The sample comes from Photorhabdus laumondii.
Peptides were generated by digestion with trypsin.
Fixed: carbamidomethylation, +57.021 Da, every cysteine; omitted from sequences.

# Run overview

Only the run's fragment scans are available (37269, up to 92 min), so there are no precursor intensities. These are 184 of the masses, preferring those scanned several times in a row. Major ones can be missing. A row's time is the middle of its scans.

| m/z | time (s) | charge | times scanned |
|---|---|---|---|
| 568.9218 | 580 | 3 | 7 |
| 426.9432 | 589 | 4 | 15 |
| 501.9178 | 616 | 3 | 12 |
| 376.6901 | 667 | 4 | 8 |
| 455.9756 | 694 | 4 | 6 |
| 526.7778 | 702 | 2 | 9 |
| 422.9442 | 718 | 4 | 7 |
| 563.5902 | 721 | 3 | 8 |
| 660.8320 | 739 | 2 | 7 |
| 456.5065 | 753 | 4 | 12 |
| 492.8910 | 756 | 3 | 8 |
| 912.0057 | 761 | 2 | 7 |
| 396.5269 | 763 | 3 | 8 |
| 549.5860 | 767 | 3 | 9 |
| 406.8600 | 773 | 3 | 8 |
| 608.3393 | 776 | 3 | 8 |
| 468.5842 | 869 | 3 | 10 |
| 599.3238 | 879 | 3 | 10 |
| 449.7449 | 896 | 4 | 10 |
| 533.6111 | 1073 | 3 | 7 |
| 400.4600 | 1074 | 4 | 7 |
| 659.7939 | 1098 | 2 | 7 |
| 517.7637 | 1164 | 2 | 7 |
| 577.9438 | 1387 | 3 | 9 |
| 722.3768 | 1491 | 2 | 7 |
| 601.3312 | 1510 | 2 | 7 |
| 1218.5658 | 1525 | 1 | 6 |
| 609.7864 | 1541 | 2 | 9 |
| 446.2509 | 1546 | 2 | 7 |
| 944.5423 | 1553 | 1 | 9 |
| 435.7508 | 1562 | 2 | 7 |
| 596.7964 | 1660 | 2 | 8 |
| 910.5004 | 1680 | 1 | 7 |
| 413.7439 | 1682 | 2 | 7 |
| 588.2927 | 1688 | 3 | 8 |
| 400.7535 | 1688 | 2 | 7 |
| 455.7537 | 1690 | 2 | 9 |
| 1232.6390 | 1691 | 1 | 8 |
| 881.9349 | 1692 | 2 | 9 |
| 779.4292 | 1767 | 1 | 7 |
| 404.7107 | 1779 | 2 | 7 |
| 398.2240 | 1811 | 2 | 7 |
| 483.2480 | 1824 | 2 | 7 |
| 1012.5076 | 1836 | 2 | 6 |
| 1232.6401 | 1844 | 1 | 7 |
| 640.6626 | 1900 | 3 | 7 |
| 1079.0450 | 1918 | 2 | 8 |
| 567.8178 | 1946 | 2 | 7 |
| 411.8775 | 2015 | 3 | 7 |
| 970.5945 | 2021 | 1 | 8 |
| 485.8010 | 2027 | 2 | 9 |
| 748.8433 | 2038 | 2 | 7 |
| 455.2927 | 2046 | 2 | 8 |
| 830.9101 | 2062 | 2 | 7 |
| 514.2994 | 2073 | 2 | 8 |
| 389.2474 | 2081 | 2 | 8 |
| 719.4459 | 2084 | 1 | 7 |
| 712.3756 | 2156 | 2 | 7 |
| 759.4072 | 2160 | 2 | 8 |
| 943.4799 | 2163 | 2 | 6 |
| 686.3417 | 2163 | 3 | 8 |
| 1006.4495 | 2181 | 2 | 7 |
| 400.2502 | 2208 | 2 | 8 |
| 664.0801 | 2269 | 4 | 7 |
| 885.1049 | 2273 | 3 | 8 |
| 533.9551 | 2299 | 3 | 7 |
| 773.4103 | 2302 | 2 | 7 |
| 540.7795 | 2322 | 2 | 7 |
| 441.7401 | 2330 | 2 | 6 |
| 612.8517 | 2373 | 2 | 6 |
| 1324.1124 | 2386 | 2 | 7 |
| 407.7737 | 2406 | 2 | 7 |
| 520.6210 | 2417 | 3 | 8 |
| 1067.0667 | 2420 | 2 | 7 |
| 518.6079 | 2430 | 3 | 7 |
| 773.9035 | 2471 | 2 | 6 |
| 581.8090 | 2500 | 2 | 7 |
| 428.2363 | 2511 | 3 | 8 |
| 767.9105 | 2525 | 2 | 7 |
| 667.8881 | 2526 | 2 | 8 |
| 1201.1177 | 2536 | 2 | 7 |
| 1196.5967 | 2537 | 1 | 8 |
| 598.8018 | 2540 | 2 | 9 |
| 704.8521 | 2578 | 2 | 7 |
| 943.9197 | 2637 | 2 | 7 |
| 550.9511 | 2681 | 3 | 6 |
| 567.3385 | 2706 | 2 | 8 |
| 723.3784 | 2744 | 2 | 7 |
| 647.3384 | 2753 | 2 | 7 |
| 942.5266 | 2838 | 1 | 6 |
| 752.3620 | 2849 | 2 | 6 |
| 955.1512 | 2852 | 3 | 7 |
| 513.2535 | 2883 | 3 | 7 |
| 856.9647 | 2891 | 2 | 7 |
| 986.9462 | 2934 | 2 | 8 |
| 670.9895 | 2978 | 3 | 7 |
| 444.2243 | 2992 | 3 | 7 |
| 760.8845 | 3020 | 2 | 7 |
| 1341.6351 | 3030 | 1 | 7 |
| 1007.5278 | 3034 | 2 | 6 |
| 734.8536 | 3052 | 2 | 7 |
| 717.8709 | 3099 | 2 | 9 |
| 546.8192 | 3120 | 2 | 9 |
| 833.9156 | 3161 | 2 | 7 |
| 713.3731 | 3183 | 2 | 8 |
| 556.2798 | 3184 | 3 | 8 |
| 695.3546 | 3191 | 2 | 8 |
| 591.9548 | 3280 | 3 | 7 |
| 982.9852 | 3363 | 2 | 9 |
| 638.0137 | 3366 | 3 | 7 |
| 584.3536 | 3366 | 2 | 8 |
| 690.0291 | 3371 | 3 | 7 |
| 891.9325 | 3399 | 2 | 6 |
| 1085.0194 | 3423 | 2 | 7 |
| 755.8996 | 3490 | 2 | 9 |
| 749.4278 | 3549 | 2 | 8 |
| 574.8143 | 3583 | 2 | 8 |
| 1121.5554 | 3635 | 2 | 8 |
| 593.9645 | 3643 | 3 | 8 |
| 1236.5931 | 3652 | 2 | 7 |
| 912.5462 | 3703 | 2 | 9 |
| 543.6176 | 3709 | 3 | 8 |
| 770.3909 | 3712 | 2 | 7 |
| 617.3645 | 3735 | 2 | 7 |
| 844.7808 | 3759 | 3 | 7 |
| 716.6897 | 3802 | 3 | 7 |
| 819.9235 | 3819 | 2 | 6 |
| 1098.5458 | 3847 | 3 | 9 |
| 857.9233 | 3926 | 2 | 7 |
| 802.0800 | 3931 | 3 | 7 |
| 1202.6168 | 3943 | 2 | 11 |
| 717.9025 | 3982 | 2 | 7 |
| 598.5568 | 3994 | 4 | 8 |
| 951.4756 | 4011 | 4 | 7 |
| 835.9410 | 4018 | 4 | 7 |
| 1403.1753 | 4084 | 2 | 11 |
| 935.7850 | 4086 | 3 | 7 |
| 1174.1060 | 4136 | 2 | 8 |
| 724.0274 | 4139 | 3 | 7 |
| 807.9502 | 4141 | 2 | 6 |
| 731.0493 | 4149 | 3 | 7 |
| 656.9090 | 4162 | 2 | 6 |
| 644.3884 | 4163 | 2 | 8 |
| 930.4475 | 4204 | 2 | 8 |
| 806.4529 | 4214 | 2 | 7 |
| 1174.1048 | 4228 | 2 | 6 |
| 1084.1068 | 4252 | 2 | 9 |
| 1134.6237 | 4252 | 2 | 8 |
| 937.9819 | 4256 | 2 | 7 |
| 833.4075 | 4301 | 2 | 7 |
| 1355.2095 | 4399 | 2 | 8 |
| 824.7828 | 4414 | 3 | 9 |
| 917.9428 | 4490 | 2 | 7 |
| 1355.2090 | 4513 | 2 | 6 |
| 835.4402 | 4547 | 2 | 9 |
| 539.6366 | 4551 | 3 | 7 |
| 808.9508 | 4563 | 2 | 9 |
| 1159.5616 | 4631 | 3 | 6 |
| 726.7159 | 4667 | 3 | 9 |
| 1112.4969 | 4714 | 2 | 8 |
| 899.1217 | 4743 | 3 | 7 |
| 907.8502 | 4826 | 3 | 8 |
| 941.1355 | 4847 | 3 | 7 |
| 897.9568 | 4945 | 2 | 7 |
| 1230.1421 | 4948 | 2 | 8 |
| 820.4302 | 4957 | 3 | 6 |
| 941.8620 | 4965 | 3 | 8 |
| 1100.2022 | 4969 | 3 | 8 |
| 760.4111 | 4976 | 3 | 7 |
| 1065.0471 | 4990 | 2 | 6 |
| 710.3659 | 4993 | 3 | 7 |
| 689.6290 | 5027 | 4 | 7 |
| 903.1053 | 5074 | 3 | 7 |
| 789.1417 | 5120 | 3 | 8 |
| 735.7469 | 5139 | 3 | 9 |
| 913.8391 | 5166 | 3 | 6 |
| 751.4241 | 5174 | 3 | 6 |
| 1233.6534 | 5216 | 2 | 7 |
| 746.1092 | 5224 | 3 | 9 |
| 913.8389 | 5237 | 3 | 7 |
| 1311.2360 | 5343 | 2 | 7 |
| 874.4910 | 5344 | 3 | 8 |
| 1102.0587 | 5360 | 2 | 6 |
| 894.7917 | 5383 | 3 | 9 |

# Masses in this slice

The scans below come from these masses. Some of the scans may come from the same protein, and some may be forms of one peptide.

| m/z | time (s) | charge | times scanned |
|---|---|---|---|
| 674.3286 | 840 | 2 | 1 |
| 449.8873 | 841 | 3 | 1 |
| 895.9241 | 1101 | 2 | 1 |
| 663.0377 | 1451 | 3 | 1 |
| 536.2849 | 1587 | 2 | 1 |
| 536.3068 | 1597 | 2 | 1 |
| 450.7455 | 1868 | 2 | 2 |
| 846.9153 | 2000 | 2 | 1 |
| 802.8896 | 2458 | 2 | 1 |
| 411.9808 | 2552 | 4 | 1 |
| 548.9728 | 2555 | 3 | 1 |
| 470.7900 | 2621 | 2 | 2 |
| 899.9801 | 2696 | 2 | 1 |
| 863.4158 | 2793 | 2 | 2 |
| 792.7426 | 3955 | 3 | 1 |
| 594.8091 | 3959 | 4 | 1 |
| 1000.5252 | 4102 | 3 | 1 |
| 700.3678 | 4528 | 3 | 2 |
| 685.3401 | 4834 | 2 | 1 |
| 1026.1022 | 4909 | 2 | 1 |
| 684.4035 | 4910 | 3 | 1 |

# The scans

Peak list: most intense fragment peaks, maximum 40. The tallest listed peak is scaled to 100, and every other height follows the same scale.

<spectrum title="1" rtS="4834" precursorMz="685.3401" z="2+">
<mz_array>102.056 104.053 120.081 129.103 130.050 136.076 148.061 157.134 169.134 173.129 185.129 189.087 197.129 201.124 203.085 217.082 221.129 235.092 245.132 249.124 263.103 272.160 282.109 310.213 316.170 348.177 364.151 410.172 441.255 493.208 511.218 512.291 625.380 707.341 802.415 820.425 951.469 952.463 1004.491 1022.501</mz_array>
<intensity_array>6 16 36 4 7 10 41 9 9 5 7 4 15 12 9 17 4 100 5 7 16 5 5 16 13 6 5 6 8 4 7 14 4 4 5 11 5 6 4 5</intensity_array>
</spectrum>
Peptide call: FDFTPVLMAISE
Confidence: confident
Explained peaks:
mz,ion
235.092,y2
148.061,y1
120.081,imm(F)
217.082,y2-H2O
104.053,imm(M)
263.103,b2
310.213,PVL internal
197.129,PV internal
512.291,PVLMA internal
316.170,LMA internal
201.124,IS internal
820.425,b7
169.134,PV-CO internal
203.085,MA internal
157.134,AI-CO internal
441.255,PVLM internal
249.124,FT internal
511.218,b4
130.050,y1-H2O
185.129,AI internal
102.056,imm(E)
348.177,y3
410.172,b3
364.151,DFT internal
1022.501,b9
802.415,b7-H2O
173.129,IS-CO internal
272.160,AIS internal
245.132,LM internal
951.469,b8
221.129,FT-CO internal
493.208,b4-H2O
707.341,b6
1004.491,b9-H2O
625.380,PVLMAI internal

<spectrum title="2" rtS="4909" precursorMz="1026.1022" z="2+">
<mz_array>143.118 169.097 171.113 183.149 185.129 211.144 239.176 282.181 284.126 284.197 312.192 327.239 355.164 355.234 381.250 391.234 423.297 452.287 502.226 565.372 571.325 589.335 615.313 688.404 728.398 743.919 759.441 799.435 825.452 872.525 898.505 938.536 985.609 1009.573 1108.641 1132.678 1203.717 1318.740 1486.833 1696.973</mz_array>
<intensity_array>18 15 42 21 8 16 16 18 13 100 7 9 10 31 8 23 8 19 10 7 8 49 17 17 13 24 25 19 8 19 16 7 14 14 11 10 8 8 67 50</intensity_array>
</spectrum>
Peptide call: AVIAPLPADAFLIAVPTPFK
Confidence: confident
Explained peaks:
mz,ion
284.197,b3
1486.833,y14
1696.973,y16
589.335,y5
171.113,b2
355.234,b4
759.441,y7
743.919,y14++
391.234,y3
183.149,PL-CO internal
452.287,b5
872.525,y8
282.181,IAP internal
143.118,a2
615.313,PADAFL internal
688.404,y6
211.144,PL internal
169.097,AP internal
985.609,y9
284.126,PAD internal
355.164,PADA internal
502.226,PADAF internal
1132.678,y10
327.239,a4
1318.740,y12
381.250,VIAP internal
571.325,y5-H2O
1203.717,y11
185.129,IA internal
565.372,b6

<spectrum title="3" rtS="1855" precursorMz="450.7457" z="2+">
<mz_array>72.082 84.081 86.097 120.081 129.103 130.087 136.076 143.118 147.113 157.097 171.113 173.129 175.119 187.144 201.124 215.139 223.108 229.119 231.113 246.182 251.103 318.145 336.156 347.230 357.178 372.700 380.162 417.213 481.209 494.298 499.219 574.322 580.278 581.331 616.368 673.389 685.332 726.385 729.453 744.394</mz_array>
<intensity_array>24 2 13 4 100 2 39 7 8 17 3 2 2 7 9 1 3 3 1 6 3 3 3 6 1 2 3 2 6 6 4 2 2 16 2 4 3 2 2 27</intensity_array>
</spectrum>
Peptide call: GVYSFTVK
Confidence: confident
Explained peaks:
mz,ion
129.103,a2
136.076,imm(Y)
744.394,y6
72.082,imm(V)
157.097,b2
581.331,y5
201.124,TV internal
147.113,y1
494.298,y4
246.182,y2
347.230,y3
120.081,imm(F)
499.219,YSFT internal
251.103,YS internal
318.145,SFT-H2O internal
223.108,YS-CO internal
336.156,SFT internal
173.129,TV-CO internal
726.385,y6-H2O
372.700,y6++
130.087,y1-NH3
84.081,imm(K-NH3)

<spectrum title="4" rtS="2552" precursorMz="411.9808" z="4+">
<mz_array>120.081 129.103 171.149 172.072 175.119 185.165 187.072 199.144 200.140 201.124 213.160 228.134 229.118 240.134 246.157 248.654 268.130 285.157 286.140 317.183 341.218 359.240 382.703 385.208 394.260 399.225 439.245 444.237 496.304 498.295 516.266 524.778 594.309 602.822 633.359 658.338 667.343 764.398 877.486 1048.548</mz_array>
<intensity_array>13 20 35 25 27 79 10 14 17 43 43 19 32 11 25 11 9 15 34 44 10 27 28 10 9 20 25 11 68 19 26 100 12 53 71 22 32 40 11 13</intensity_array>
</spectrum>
Peptide call: IVVEGVGNLMHHIAR
Confidence: confident
Explained peaks:
mz,ion
524.778,y9++
185.165,a2
633.359,y5
496.304,y4
602.822,y11++
317.183,y5++
213.160,b2
201.124,VE-CO internal
764.398,y6
171.149,VV-CO internal
286.140,VEG internal
229.118,VE internal
667.343,y12++
382.703,y6++
359.240,y3
175.119,y1
516.266,y9-NH3++
246.157,y2
439.245,y7++
172.072,GN internal
658.338,y12-H2O++
228.134,NL internal
498.295,b5
200.140,NL-CO internal
285.157,GNL internal
199.144,VV internal
1048.548,y9
594.309,y11-NH3++
248.654,y4++
877.486,y7
187.072,EG internal
385.208,VVEG internal
268.130,VEG-H2O internal

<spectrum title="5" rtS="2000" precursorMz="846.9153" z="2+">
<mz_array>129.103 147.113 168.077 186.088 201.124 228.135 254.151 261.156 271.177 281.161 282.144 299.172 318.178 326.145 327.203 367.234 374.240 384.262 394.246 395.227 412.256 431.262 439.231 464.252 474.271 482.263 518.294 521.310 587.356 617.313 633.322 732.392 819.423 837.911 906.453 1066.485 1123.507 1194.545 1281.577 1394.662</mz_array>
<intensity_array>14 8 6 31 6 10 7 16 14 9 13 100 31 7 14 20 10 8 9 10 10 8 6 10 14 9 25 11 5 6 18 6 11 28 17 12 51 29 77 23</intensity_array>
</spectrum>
Peptide call: QGLISAGCSSVDSIGNK
Confidence: confident
Explained peaks:
mz,ion
299.172,b3
1281.577,y13
1123.507,y11
186.088,b2
318.178,y3
1194.545,y12
837.911,parent-H2O++
518.294,y5
1394.662,y14
633.322,y6
906.453,y9
261.156,y2
129.103,y1-H2O
271.177,a3
282.144,b3-NH3
1066.485,y10
819.423,y8
395.227,b4-NH3
412.256,b4
394.246,b4-H2O
482.263,b5-NH3
281.161,b3-H2O
431.262,y4
384.262,a4
147.113,y1
168.077,b2-H2O
201.124,IS internal
732.392,y7

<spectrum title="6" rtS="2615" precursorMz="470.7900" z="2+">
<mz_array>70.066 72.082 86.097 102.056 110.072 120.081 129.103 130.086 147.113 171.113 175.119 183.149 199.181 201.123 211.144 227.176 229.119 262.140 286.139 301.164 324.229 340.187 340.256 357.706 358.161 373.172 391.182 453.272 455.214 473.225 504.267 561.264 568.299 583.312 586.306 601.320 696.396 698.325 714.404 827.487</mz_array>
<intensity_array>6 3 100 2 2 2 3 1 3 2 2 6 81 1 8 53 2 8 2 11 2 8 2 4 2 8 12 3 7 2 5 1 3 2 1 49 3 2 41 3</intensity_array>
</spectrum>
Peptide call: LILPIEDK
Confidence: confident
Explained peaks:
mz,ion
86.097,imm(L/I)
199.181,a2
227.176,b2
601.320,y5
714.404,y6
391.182,y3
301.164,y5++
211.144,LP internal
373.172,y3-H2O
262.140,y2
340.187,PIE internal
455.214,PIED internal
183.149,LP-CO internal
70.066,imm(P)
504.267,y4
357.706,y6++
453.272,LPIE internal
147.113,y1
827.487,y7
696.396,y6-H2O
129.103,y1-H2O
583.312,y5-H2O
102.056,imm(E)
340.256,b3
358.161,IED internal
324.229,ILP internal
130.086,y1-NH3

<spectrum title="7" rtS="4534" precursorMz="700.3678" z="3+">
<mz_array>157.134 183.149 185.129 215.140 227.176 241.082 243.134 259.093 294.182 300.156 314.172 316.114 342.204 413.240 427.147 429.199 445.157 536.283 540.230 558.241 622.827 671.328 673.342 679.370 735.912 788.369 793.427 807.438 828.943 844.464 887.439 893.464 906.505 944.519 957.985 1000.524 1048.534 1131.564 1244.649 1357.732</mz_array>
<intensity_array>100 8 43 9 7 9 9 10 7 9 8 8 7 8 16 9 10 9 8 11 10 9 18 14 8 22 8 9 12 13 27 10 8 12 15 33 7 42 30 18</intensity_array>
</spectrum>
Peptide call: ALEEADILLMLVDHNQFK
Confidence: confident
Explained peaks:
mz,ion
157.134,a2
185.129,b2
1131.564,y9
1000.524,y8
1244.649,y10
887.439,y7
788.369,y6
673.342,y5
1357.732,y11
957.985,y16++
679.370,y11++
828.943,y14++
622.827,y10++
259.093,EE internal
445.157,EEAD internal
893.464,y15++
215.140,LE-CO internal
300.156,ADI internal
429.199,EADI internal
536.283,y4
243.134,LE internal
241.082,EE-H2O internal
413.240,ADIL internal
735.912,y12++
314.172,b3
793.427,y13++
316.114,EAD internal
227.176,IL internal
342.204,DIL internal
294.182,y2

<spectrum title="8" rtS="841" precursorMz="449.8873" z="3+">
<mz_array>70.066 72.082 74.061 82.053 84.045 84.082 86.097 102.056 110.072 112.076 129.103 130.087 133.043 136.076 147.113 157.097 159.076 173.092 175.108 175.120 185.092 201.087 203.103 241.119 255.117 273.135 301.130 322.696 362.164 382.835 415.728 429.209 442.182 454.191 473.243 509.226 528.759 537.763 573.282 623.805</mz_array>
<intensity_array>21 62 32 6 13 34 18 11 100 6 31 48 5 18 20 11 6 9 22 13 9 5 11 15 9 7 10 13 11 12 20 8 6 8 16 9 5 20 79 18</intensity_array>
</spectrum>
Peptide call: TTAEDADREALR
Confidence: confident
Explained peaks:
mz,ion
573.282,y10++
74.061,a1
175.108,a2
415.728,y7++
537.763,y9++
623.805,y11++
86.097,imm(L/I)
473.243,y8++
175.120,y1
322.696,y5++
84.045,imm(E-H2O)
203.103,b2
102.056,imm(E)
185.092,b2-H2O
528.759,y9-H2O++

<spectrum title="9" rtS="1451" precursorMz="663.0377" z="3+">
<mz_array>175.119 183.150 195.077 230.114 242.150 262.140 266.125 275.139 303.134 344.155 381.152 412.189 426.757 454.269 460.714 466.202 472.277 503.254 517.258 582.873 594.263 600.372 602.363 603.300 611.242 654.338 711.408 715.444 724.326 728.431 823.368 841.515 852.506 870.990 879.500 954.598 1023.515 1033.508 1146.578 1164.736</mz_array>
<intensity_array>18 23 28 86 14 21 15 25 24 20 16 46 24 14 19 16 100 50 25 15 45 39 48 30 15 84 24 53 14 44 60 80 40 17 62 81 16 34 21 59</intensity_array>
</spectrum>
Peptide call: TQNVDHQPIIIQKPIDK
Confidence: confident
Explained peaks:
mz,ion
472.277,y4
230.114,b2
954.598,y8
841.515,y7
879.500,y15++
823.368,b7
1164.736,y10
412.189,b7++
728.431,y6
600.372,y5
1033.508,b9
517.258,b9++
711.408,y6-NH3
262.140,y2
344.155,b3
460.714,b8++
870.990,y15-NH3++
381.152,DHQ internal
466.202,NVDH internal
266.125,HQ internal
582.873,y10++
454.269,y4-H2O
242.150,IQ internal
Likely interfering peptide: EGDATHIVTNLR, 2+, precursor 663.35. Ions: y1 175.119, y5 602.363, b6 611.242, y6 715.444, b7 724.326, y7 852.506

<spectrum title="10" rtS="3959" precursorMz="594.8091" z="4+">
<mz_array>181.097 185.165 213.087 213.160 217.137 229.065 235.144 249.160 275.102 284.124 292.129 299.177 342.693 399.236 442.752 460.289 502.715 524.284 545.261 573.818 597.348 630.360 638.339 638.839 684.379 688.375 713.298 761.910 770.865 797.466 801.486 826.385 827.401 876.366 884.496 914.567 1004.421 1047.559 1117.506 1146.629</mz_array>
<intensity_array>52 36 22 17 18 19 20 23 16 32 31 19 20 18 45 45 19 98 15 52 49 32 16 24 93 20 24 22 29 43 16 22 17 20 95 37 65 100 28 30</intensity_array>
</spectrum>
Peptide call: YQANHFDQILVYSLSHAITR
Confidence: confident
Explained peaks:
mz,ion
1047.559,y9
524.284,y9++
884.496,y8
684.379,y6
1004.421,b8
573.818,y10++
597.348,y5
442.752,y8++
460.289,y4
797.466,y7
185.165,LV-CO internal
630.360,y11++
292.129,b2
1146.629,y10
1117.506,b9
342.693,y6++
876.366,b7
299.177,y5++
502.715,b8++
399.236,y7++
213.160,LV internal
275.102,b2-NH3

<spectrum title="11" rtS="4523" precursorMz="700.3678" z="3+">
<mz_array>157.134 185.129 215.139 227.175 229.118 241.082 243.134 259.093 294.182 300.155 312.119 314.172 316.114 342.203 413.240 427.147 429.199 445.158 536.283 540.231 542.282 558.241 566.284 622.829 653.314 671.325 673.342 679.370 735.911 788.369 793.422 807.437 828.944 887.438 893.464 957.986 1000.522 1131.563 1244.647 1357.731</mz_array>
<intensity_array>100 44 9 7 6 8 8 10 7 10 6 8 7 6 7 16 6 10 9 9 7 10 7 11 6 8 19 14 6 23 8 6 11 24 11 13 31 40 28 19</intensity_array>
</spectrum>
The same precursor as scan 7 and at about the same time. Recurring here: that scan's y10++, y11, y11++, y12++, y13++, y14++, y15++ and y16++.
Peptide call: ALEEADILLMLVDHNQFK
Confidence: confident
Explained peaks:
mz,ion
157.134,a2
185.129,b2
1131.563,y9
1000.522,y8
1244.647,y10
887.438,y7
788.369,y6
673.342,y5
1357.731,y11
679.370,y11++
957.986,y16++
622.829,y10++
828.944,y14++
893.464,y15++
300.155,ADI internal
259.093,EE internal
445.158,EEAD internal
536.283,y4
215.139,LE-CO internal
314.172,b3
243.134,LE internal
241.082,EE-H2O internal
793.422,y13++
316.114,EAD internal
227.175,IL internal
566.284,y9++
294.182,y2
413.240,ADIL internal
342.203,DIL internal
429.199,EADI internal
735.911,y12++
229.118,DI internal

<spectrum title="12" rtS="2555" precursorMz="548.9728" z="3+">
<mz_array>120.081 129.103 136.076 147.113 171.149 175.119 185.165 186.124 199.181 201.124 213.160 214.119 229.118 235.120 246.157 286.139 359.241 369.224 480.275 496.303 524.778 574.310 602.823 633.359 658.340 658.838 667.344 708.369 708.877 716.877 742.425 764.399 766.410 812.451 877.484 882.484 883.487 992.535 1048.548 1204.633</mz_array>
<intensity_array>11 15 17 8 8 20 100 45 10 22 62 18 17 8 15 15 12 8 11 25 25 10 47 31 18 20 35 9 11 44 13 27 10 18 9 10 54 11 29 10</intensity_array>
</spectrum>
Same neutral mass as scan 4, at another charge and at about the same time. The peaks in common include that scan's y4, y5, y6, y7, y9, y9++, y11++ and y12++.
Peptide call: IVVEGVGNLMHHIAR
Confidence: confident
Explained peaks:
mz,ion
185.165,a2
213.160,b2
602.823,y11++
716.877,y13++
667.344,y12++
633.359,y5
1048.548,y9
764.399,y6
496.303,y4
524.778,y9++
201.124,VE-CO internal
658.838,y12-NH3++
175.119,y1
214.119,GVG internal
658.340,y12-H2O++
229.118,VE internal
286.139,VEG internal
246.157,y2
359.241,y3
708.877,y13-NH3++ isotope
766.410,y14++
574.310,y10++
1204.633,y11
877.484,y7
708.369,y13-NH3++

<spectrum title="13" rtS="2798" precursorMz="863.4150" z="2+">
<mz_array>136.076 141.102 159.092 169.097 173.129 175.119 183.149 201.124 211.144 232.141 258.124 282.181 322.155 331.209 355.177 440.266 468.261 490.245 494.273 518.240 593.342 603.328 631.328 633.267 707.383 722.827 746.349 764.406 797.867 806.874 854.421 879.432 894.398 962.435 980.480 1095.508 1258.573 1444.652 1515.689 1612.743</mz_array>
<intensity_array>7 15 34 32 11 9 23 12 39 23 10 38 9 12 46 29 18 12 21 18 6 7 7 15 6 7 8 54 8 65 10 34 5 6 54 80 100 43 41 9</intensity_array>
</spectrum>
Peptide call: unknown

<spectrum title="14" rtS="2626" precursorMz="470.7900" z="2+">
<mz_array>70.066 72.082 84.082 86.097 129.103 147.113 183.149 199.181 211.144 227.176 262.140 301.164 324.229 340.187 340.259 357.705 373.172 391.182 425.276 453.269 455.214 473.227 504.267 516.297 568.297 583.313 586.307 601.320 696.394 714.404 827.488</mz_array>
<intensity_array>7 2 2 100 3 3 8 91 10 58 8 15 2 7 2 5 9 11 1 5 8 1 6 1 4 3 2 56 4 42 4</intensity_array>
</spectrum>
Same precursor as scan 6 and at about the same time. Shared peaks include that scan's y2, y3, y4, y5, y5++, y6, y6++ and y7.
Peptide call: LILPIEDK
Confidence: confident
Explained peaks:
mz,ion
86.097,imm(L/I)
199.181,a2
227.176,b2
601.320,y5
714.404,y6
301.164,y5++
391.182,y3
211.144,LP internal
373.172,y3-H2O
262.140,y2
183.149,LP-CO internal
455.214,PIED internal
70.066,imm(P)
340.187,PIE internal
504.267,y4
357.705,y6++
453.269,LPIE internal
696.394,y6-H2O
827.488,y7
147.113,y1
129.103,y1-H2O
583.313,y5-H2O
340.259,b3
84.082,imm(K-NH3)
324.229,ILP internal

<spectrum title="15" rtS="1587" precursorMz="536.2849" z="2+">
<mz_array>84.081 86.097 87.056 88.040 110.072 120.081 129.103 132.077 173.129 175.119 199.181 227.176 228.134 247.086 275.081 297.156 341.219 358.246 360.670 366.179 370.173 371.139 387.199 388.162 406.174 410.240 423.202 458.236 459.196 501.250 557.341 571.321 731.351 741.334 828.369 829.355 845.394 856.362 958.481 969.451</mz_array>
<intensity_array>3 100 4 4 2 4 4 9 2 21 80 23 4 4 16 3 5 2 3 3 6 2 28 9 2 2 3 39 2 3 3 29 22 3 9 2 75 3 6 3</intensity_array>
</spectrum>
Peptide call: no confident match

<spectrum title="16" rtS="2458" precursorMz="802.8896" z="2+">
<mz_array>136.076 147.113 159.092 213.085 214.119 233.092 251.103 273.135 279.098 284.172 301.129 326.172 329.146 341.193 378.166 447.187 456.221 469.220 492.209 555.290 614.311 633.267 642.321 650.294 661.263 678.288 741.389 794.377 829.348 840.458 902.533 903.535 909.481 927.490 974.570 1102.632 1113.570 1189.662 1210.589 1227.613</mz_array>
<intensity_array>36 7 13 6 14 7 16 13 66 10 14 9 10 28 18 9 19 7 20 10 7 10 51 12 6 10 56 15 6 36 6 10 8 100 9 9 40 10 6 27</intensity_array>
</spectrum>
Peptide call: YDVNWSVVSVDGHK
Confidence: confident
Explained peaks:
mz,ion
927.490,y9
279.098,b2
741.389,y7
642.321,y6
1113.570,y10
136.076,imm(Y)
840.458,y8
341.193,y3
1227.613,y11
492.209,b4
456.221,y4
378.166,b3
251.103,a2
794.377,parent-NH3++
214.119,VN internal
301.129,NW internal
273.135,NW-CO internal
159.092,imm(W)
650.294,a5
555.290,y5
329.146,DVN internal
284.172,y2
678.288,b5
909.481,y9-H2O
147.113,y1
614.311,y11++
661.263,b5-NH3
1210.589,y11-NH3

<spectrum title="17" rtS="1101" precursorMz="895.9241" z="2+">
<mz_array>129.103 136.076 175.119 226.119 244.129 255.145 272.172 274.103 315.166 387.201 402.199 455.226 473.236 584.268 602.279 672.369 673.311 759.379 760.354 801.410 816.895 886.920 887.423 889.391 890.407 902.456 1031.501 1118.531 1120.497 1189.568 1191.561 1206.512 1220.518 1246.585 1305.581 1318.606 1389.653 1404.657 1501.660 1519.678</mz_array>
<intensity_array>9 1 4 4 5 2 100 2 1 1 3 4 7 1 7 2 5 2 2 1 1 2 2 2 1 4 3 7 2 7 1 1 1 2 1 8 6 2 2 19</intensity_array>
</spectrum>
Peptide call: not identified

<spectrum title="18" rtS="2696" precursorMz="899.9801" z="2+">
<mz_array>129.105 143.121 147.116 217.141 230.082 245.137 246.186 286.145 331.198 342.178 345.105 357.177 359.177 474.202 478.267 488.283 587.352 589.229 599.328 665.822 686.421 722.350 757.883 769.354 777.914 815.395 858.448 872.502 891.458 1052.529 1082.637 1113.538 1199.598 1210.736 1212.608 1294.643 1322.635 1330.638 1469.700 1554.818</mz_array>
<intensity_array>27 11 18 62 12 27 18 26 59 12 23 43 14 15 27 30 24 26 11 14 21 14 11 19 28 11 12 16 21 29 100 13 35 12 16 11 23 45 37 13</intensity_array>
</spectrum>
Peptide call: MINDDKPLWVVNQVK
Confidence: confident
Explained peaks:
mz,ion
1082.637,y9
217.141,a2
488.283,y4
777.914,y13++
129.105,y1-H2O
245.137,b2
589.229,b5
587.352,y5
345.105,NDD internal
891.458,parent-NH3++
686.421,y6
147.116,y1
246.186,y2
1212.608,b10
872.502,y7
474.202,b4
359.177,b3
1554.818,y13
1113.538,b9
230.082,ND internal
1210.736,y10
342.178,VNQ internal
1294.643,b11-NH3
Likely interfering peptide: GIDAIMFGHSHGVFPSK, 2+, precursor 900.44. Ions: b3 286.145, y3 331.198, b4 357.177, y4 478.267, y8 858.448, y10 1052.529, y11 1199.598, b13 1322.635, y12 1330.638, b14 1469.700

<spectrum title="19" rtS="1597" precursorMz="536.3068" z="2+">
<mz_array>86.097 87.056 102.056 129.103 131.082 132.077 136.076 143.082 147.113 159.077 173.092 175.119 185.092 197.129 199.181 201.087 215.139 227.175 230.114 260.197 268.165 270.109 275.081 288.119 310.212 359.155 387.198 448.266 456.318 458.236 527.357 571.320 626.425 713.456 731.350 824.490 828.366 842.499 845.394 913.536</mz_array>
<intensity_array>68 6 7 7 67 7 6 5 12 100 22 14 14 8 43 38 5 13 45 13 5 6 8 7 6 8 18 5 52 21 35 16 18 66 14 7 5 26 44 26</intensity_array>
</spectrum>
Peptide call: SAAESVAPVLK
Confidence: confident
Explained peaks:
mz,ion
159.077,b2
86.097,imm(L/I)
131.082,a2
713.456,y7
456.318,y4
230.114,b3
201.087,AE internal
527.357,y5
842.499,y8
913.536,y9
173.092,AE-CO internal
626.425,y6
260.197,y2
147.113,y1
197.129,PV internal
359.155,b4
288.119,AES internal
102.056,imm(E)
129.103,y1-H2O
824.490,y8-H2O
310.212,PVL internal
270.109,AES-H2O internal
448.266,y9-H2O++
143.082,AA internal
268.165,VAP internal

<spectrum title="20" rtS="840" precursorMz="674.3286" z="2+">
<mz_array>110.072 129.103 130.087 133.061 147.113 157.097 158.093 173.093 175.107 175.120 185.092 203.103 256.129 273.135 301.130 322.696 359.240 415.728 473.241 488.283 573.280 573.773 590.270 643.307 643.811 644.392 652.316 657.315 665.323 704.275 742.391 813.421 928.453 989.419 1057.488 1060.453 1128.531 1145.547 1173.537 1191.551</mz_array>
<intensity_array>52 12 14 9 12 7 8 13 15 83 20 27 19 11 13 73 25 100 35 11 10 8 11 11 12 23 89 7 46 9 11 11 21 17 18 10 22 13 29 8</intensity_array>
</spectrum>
The same neutral mass as scan 8, at another charge and at about the same time. Recurring here: scan 8's b2, y1, y7++, y8++ and y10++.
Peptide call: TTAEDADREALR
Confidence: confident
Explained peaks:
mz,ion
415.728,y7++
175.120,y1
665.323,parent-H2O++
473.241,y8++
1173.537,b11
203.103,b2
359.240,y3
644.392,y5
1128.531,y10-NH3
928.453,y8-NH3
185.092,b2-H2O
256.129,b3-H2O
1057.488,y9-NH3
989.419,b9
175.107,a2
173.093,TA internal
1145.547,y10
813.421,y7-NH3
742.391,y6-NH3
488.283,y4
1060.453,b10
573.280,y10++
704.275,b7
573.773,y10++ isotope
158.093,y1-NH3

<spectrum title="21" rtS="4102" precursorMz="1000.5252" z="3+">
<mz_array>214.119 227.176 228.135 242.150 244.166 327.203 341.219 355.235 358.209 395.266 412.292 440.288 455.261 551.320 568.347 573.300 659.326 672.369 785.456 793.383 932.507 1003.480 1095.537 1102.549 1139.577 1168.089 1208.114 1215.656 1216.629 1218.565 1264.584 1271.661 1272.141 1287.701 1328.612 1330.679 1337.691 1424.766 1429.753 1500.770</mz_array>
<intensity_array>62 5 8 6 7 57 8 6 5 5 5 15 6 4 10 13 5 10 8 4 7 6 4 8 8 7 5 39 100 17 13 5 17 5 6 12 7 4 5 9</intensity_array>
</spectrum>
Peptide call: VNILQPGPGVGGHCIAVDPWFIVSQNPK
Confidence: confident
Explained peaks:
mz,ion
214.119,b2
327.203,b3
1215.656,y10
1272.141,y24-NH3++
440.288,b4
573.300,y5
1330.679,y11
568.347,b5
672.369,y6
1139.577,y21++
785.456,y7
341.219,NIL internal
228.135,NI internal
244.166,y2
1168.089,y22++
242.150,LQ internal
355.235,ILQ internal
358.209,y3
227.176,IL internal
1429.753,y12
412.292,a4
551.320,b5-NH3

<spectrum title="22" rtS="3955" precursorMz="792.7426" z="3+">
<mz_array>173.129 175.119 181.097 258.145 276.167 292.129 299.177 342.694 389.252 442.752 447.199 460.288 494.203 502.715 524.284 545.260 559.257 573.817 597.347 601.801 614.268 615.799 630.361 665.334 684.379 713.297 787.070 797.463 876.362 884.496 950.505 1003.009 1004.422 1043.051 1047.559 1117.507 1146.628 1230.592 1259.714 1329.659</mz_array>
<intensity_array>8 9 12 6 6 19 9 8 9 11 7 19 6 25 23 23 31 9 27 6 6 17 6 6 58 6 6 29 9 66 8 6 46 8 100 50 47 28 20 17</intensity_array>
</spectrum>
Same neutral mass as scan 10, in a different charge state and at about the same time. Shared peaks include scan 10's y7, y8, y8++, y9, y9++, y10, y10++ and y11++.
Peptide call: YQANHFDQILVYSLSHAITR
Confidence: confident
Explained peaks:
mz,ion
1047.559,y9
884.496,y8
684.379,y6
1117.507,b9
1146.628,y10
1004.422,b8
559.257,b9++
797.463,y7
1230.592,b10
597.347,y5
502.715,b8++
524.284,y9++
1259.714,y11
460.288,y4
292.129,b2
615.799,b10++
1329.659,b11
442.752,y8++
573.817,y10++
175.119,y1
876.362,b7
299.177,y5++
389.252,y3
342.694,y6++
950.505,y16++
1043.051,y18++
665.334,b11++
276.167,y2
787.070,parent-NH3+++
614.268,b5
494.203,b8-NH3++
630.361,y11++

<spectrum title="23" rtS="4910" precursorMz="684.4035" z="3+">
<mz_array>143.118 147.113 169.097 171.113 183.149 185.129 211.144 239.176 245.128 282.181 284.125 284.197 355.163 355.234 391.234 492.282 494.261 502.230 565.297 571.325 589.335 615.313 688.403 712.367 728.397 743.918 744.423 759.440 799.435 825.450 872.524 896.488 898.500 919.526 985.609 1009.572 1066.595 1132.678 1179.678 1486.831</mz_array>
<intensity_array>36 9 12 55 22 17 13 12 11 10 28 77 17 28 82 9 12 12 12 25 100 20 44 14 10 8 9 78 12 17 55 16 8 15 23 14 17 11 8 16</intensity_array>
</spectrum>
The same neutral mass as scan 2, at another charge and at about the same time. Shared peaks include that scan's y5, y6, y7, y8, y9, y10, y14 and y14++.
Peptide call: AVIAPLPADAFLIAVPTPFK
Confidence: confident
Explained peaks:
mz,ion
589.335,y5
391.234,y3
759.440,y7
284.197,b3
171.113,b2
872.524,y8
688.403,y6
143.118,a2
284.125,PAD internal
355.234,b4
571.325,y5-H2O
985.609,y9
183.149,PL-CO internal
615.313,PADAFL internal
1066.595,b11
355.163,PADA internal
185.129,IA internal
1486.831,y14
919.526,b10
211.144,PL internal
502.230,PADAF internal
494.261,PLPAD internal
565.297,PLPADA internal
169.097,AP internal
1132.678,y10
245.128,PF internal
282.181,IAP internal
492.282,y4
147.113,y1
744.423,y14++ isotope
743.918,y14++
1179.678,b12

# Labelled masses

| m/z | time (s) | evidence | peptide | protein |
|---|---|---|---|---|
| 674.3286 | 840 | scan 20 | TTAEDADREALR | relA |
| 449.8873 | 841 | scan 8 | TTAEDADREALR | relA |
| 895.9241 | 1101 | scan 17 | unknown | - |
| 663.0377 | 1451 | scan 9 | TQNVDHQPIIIQKPIDK | Photorhabdus luminescens subsp. laumondii TTO1 complete genome segment 1/17 (Q7NAC9) |
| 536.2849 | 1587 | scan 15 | unknown | - |
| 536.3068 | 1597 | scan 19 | SAAESVAPVLK | wecC |
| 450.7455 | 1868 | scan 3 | GVYSFTVK | yobA |
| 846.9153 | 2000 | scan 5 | QGLISAGCSSVDSIGNK | Photorhabdus luminescens subsp. laumondii TTO1 complete genome segment 1/17 (Q7NAC9) |
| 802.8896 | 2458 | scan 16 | YDVNWSVVSVDGHK | yobA |
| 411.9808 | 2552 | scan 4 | IVVEGVGNLMHHIAR | relA |
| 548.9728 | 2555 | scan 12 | IVVEGVGNLMHHIAR | relA |
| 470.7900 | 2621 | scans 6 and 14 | LILPIEDK | yobA |
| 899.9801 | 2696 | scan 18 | MINDDKPLWVVNQVK | wecC |
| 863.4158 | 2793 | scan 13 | unknown | - |
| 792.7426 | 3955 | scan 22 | YQANHFDQILVYSLSHAITR | Photorhabdus luminescens subsp. laumondii TTO1 complete genome segment 1/17 (Q7NAC9) |
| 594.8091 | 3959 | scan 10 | YQANHFDQILVYSLSHAITR | Photorhabdus luminescens subsp. laumondii TTO1 complete genome segment 1/17 (Q7NAC9) |
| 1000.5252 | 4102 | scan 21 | VNILQPGPGVGGHCIAVDPWFIVSQNPK | wecC |
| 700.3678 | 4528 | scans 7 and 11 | ALEEADILLMLVDHNQFK | wecC |
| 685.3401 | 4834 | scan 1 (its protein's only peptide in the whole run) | FDFTPVLMAISE | DUF7424 domain-containing protein (A0A6L9JWJ7) (rests on one peptide) |
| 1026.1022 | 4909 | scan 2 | AVIAPLPADAFLIAVPTPFK | wecC |
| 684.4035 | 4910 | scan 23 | AVIAPLPADAFLIAVPTPFK | wecC |

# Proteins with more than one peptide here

- Scans 2, 7, 11, 18, 19, 21 and 23: 5 peptides of UDP-N-acetyl-D-mannosamine dehydrogenase (wecC, A0A6L9JN90). These scans cover residues 69-88, 100-110, 253-280, 290-304 and 383-400 of its 420 residues.
- Scans 3, 6, 14 and 16: 3 peptides of Copper resistance protein C (yobA, A0A6L9JWN5). These scans cover residues 92-99, 105-118 and 121-128 of its 128 residues.
- Scans 4, 8, 12 and 20: 2 peptides of GTP pyrophosphokinase (relA, A0A6L9JLX8). These scans cover residues 566-577 and 596-610 of its 743 residues.
- Scans 5, 9, 10 and 22: 3 peptides of Photorhabdus luminescens subsp. laumondii TTO1 complete genome segment 1/17 (plu0005, Q7NAC9). These scans cover residues 14-67 of its 159 residues.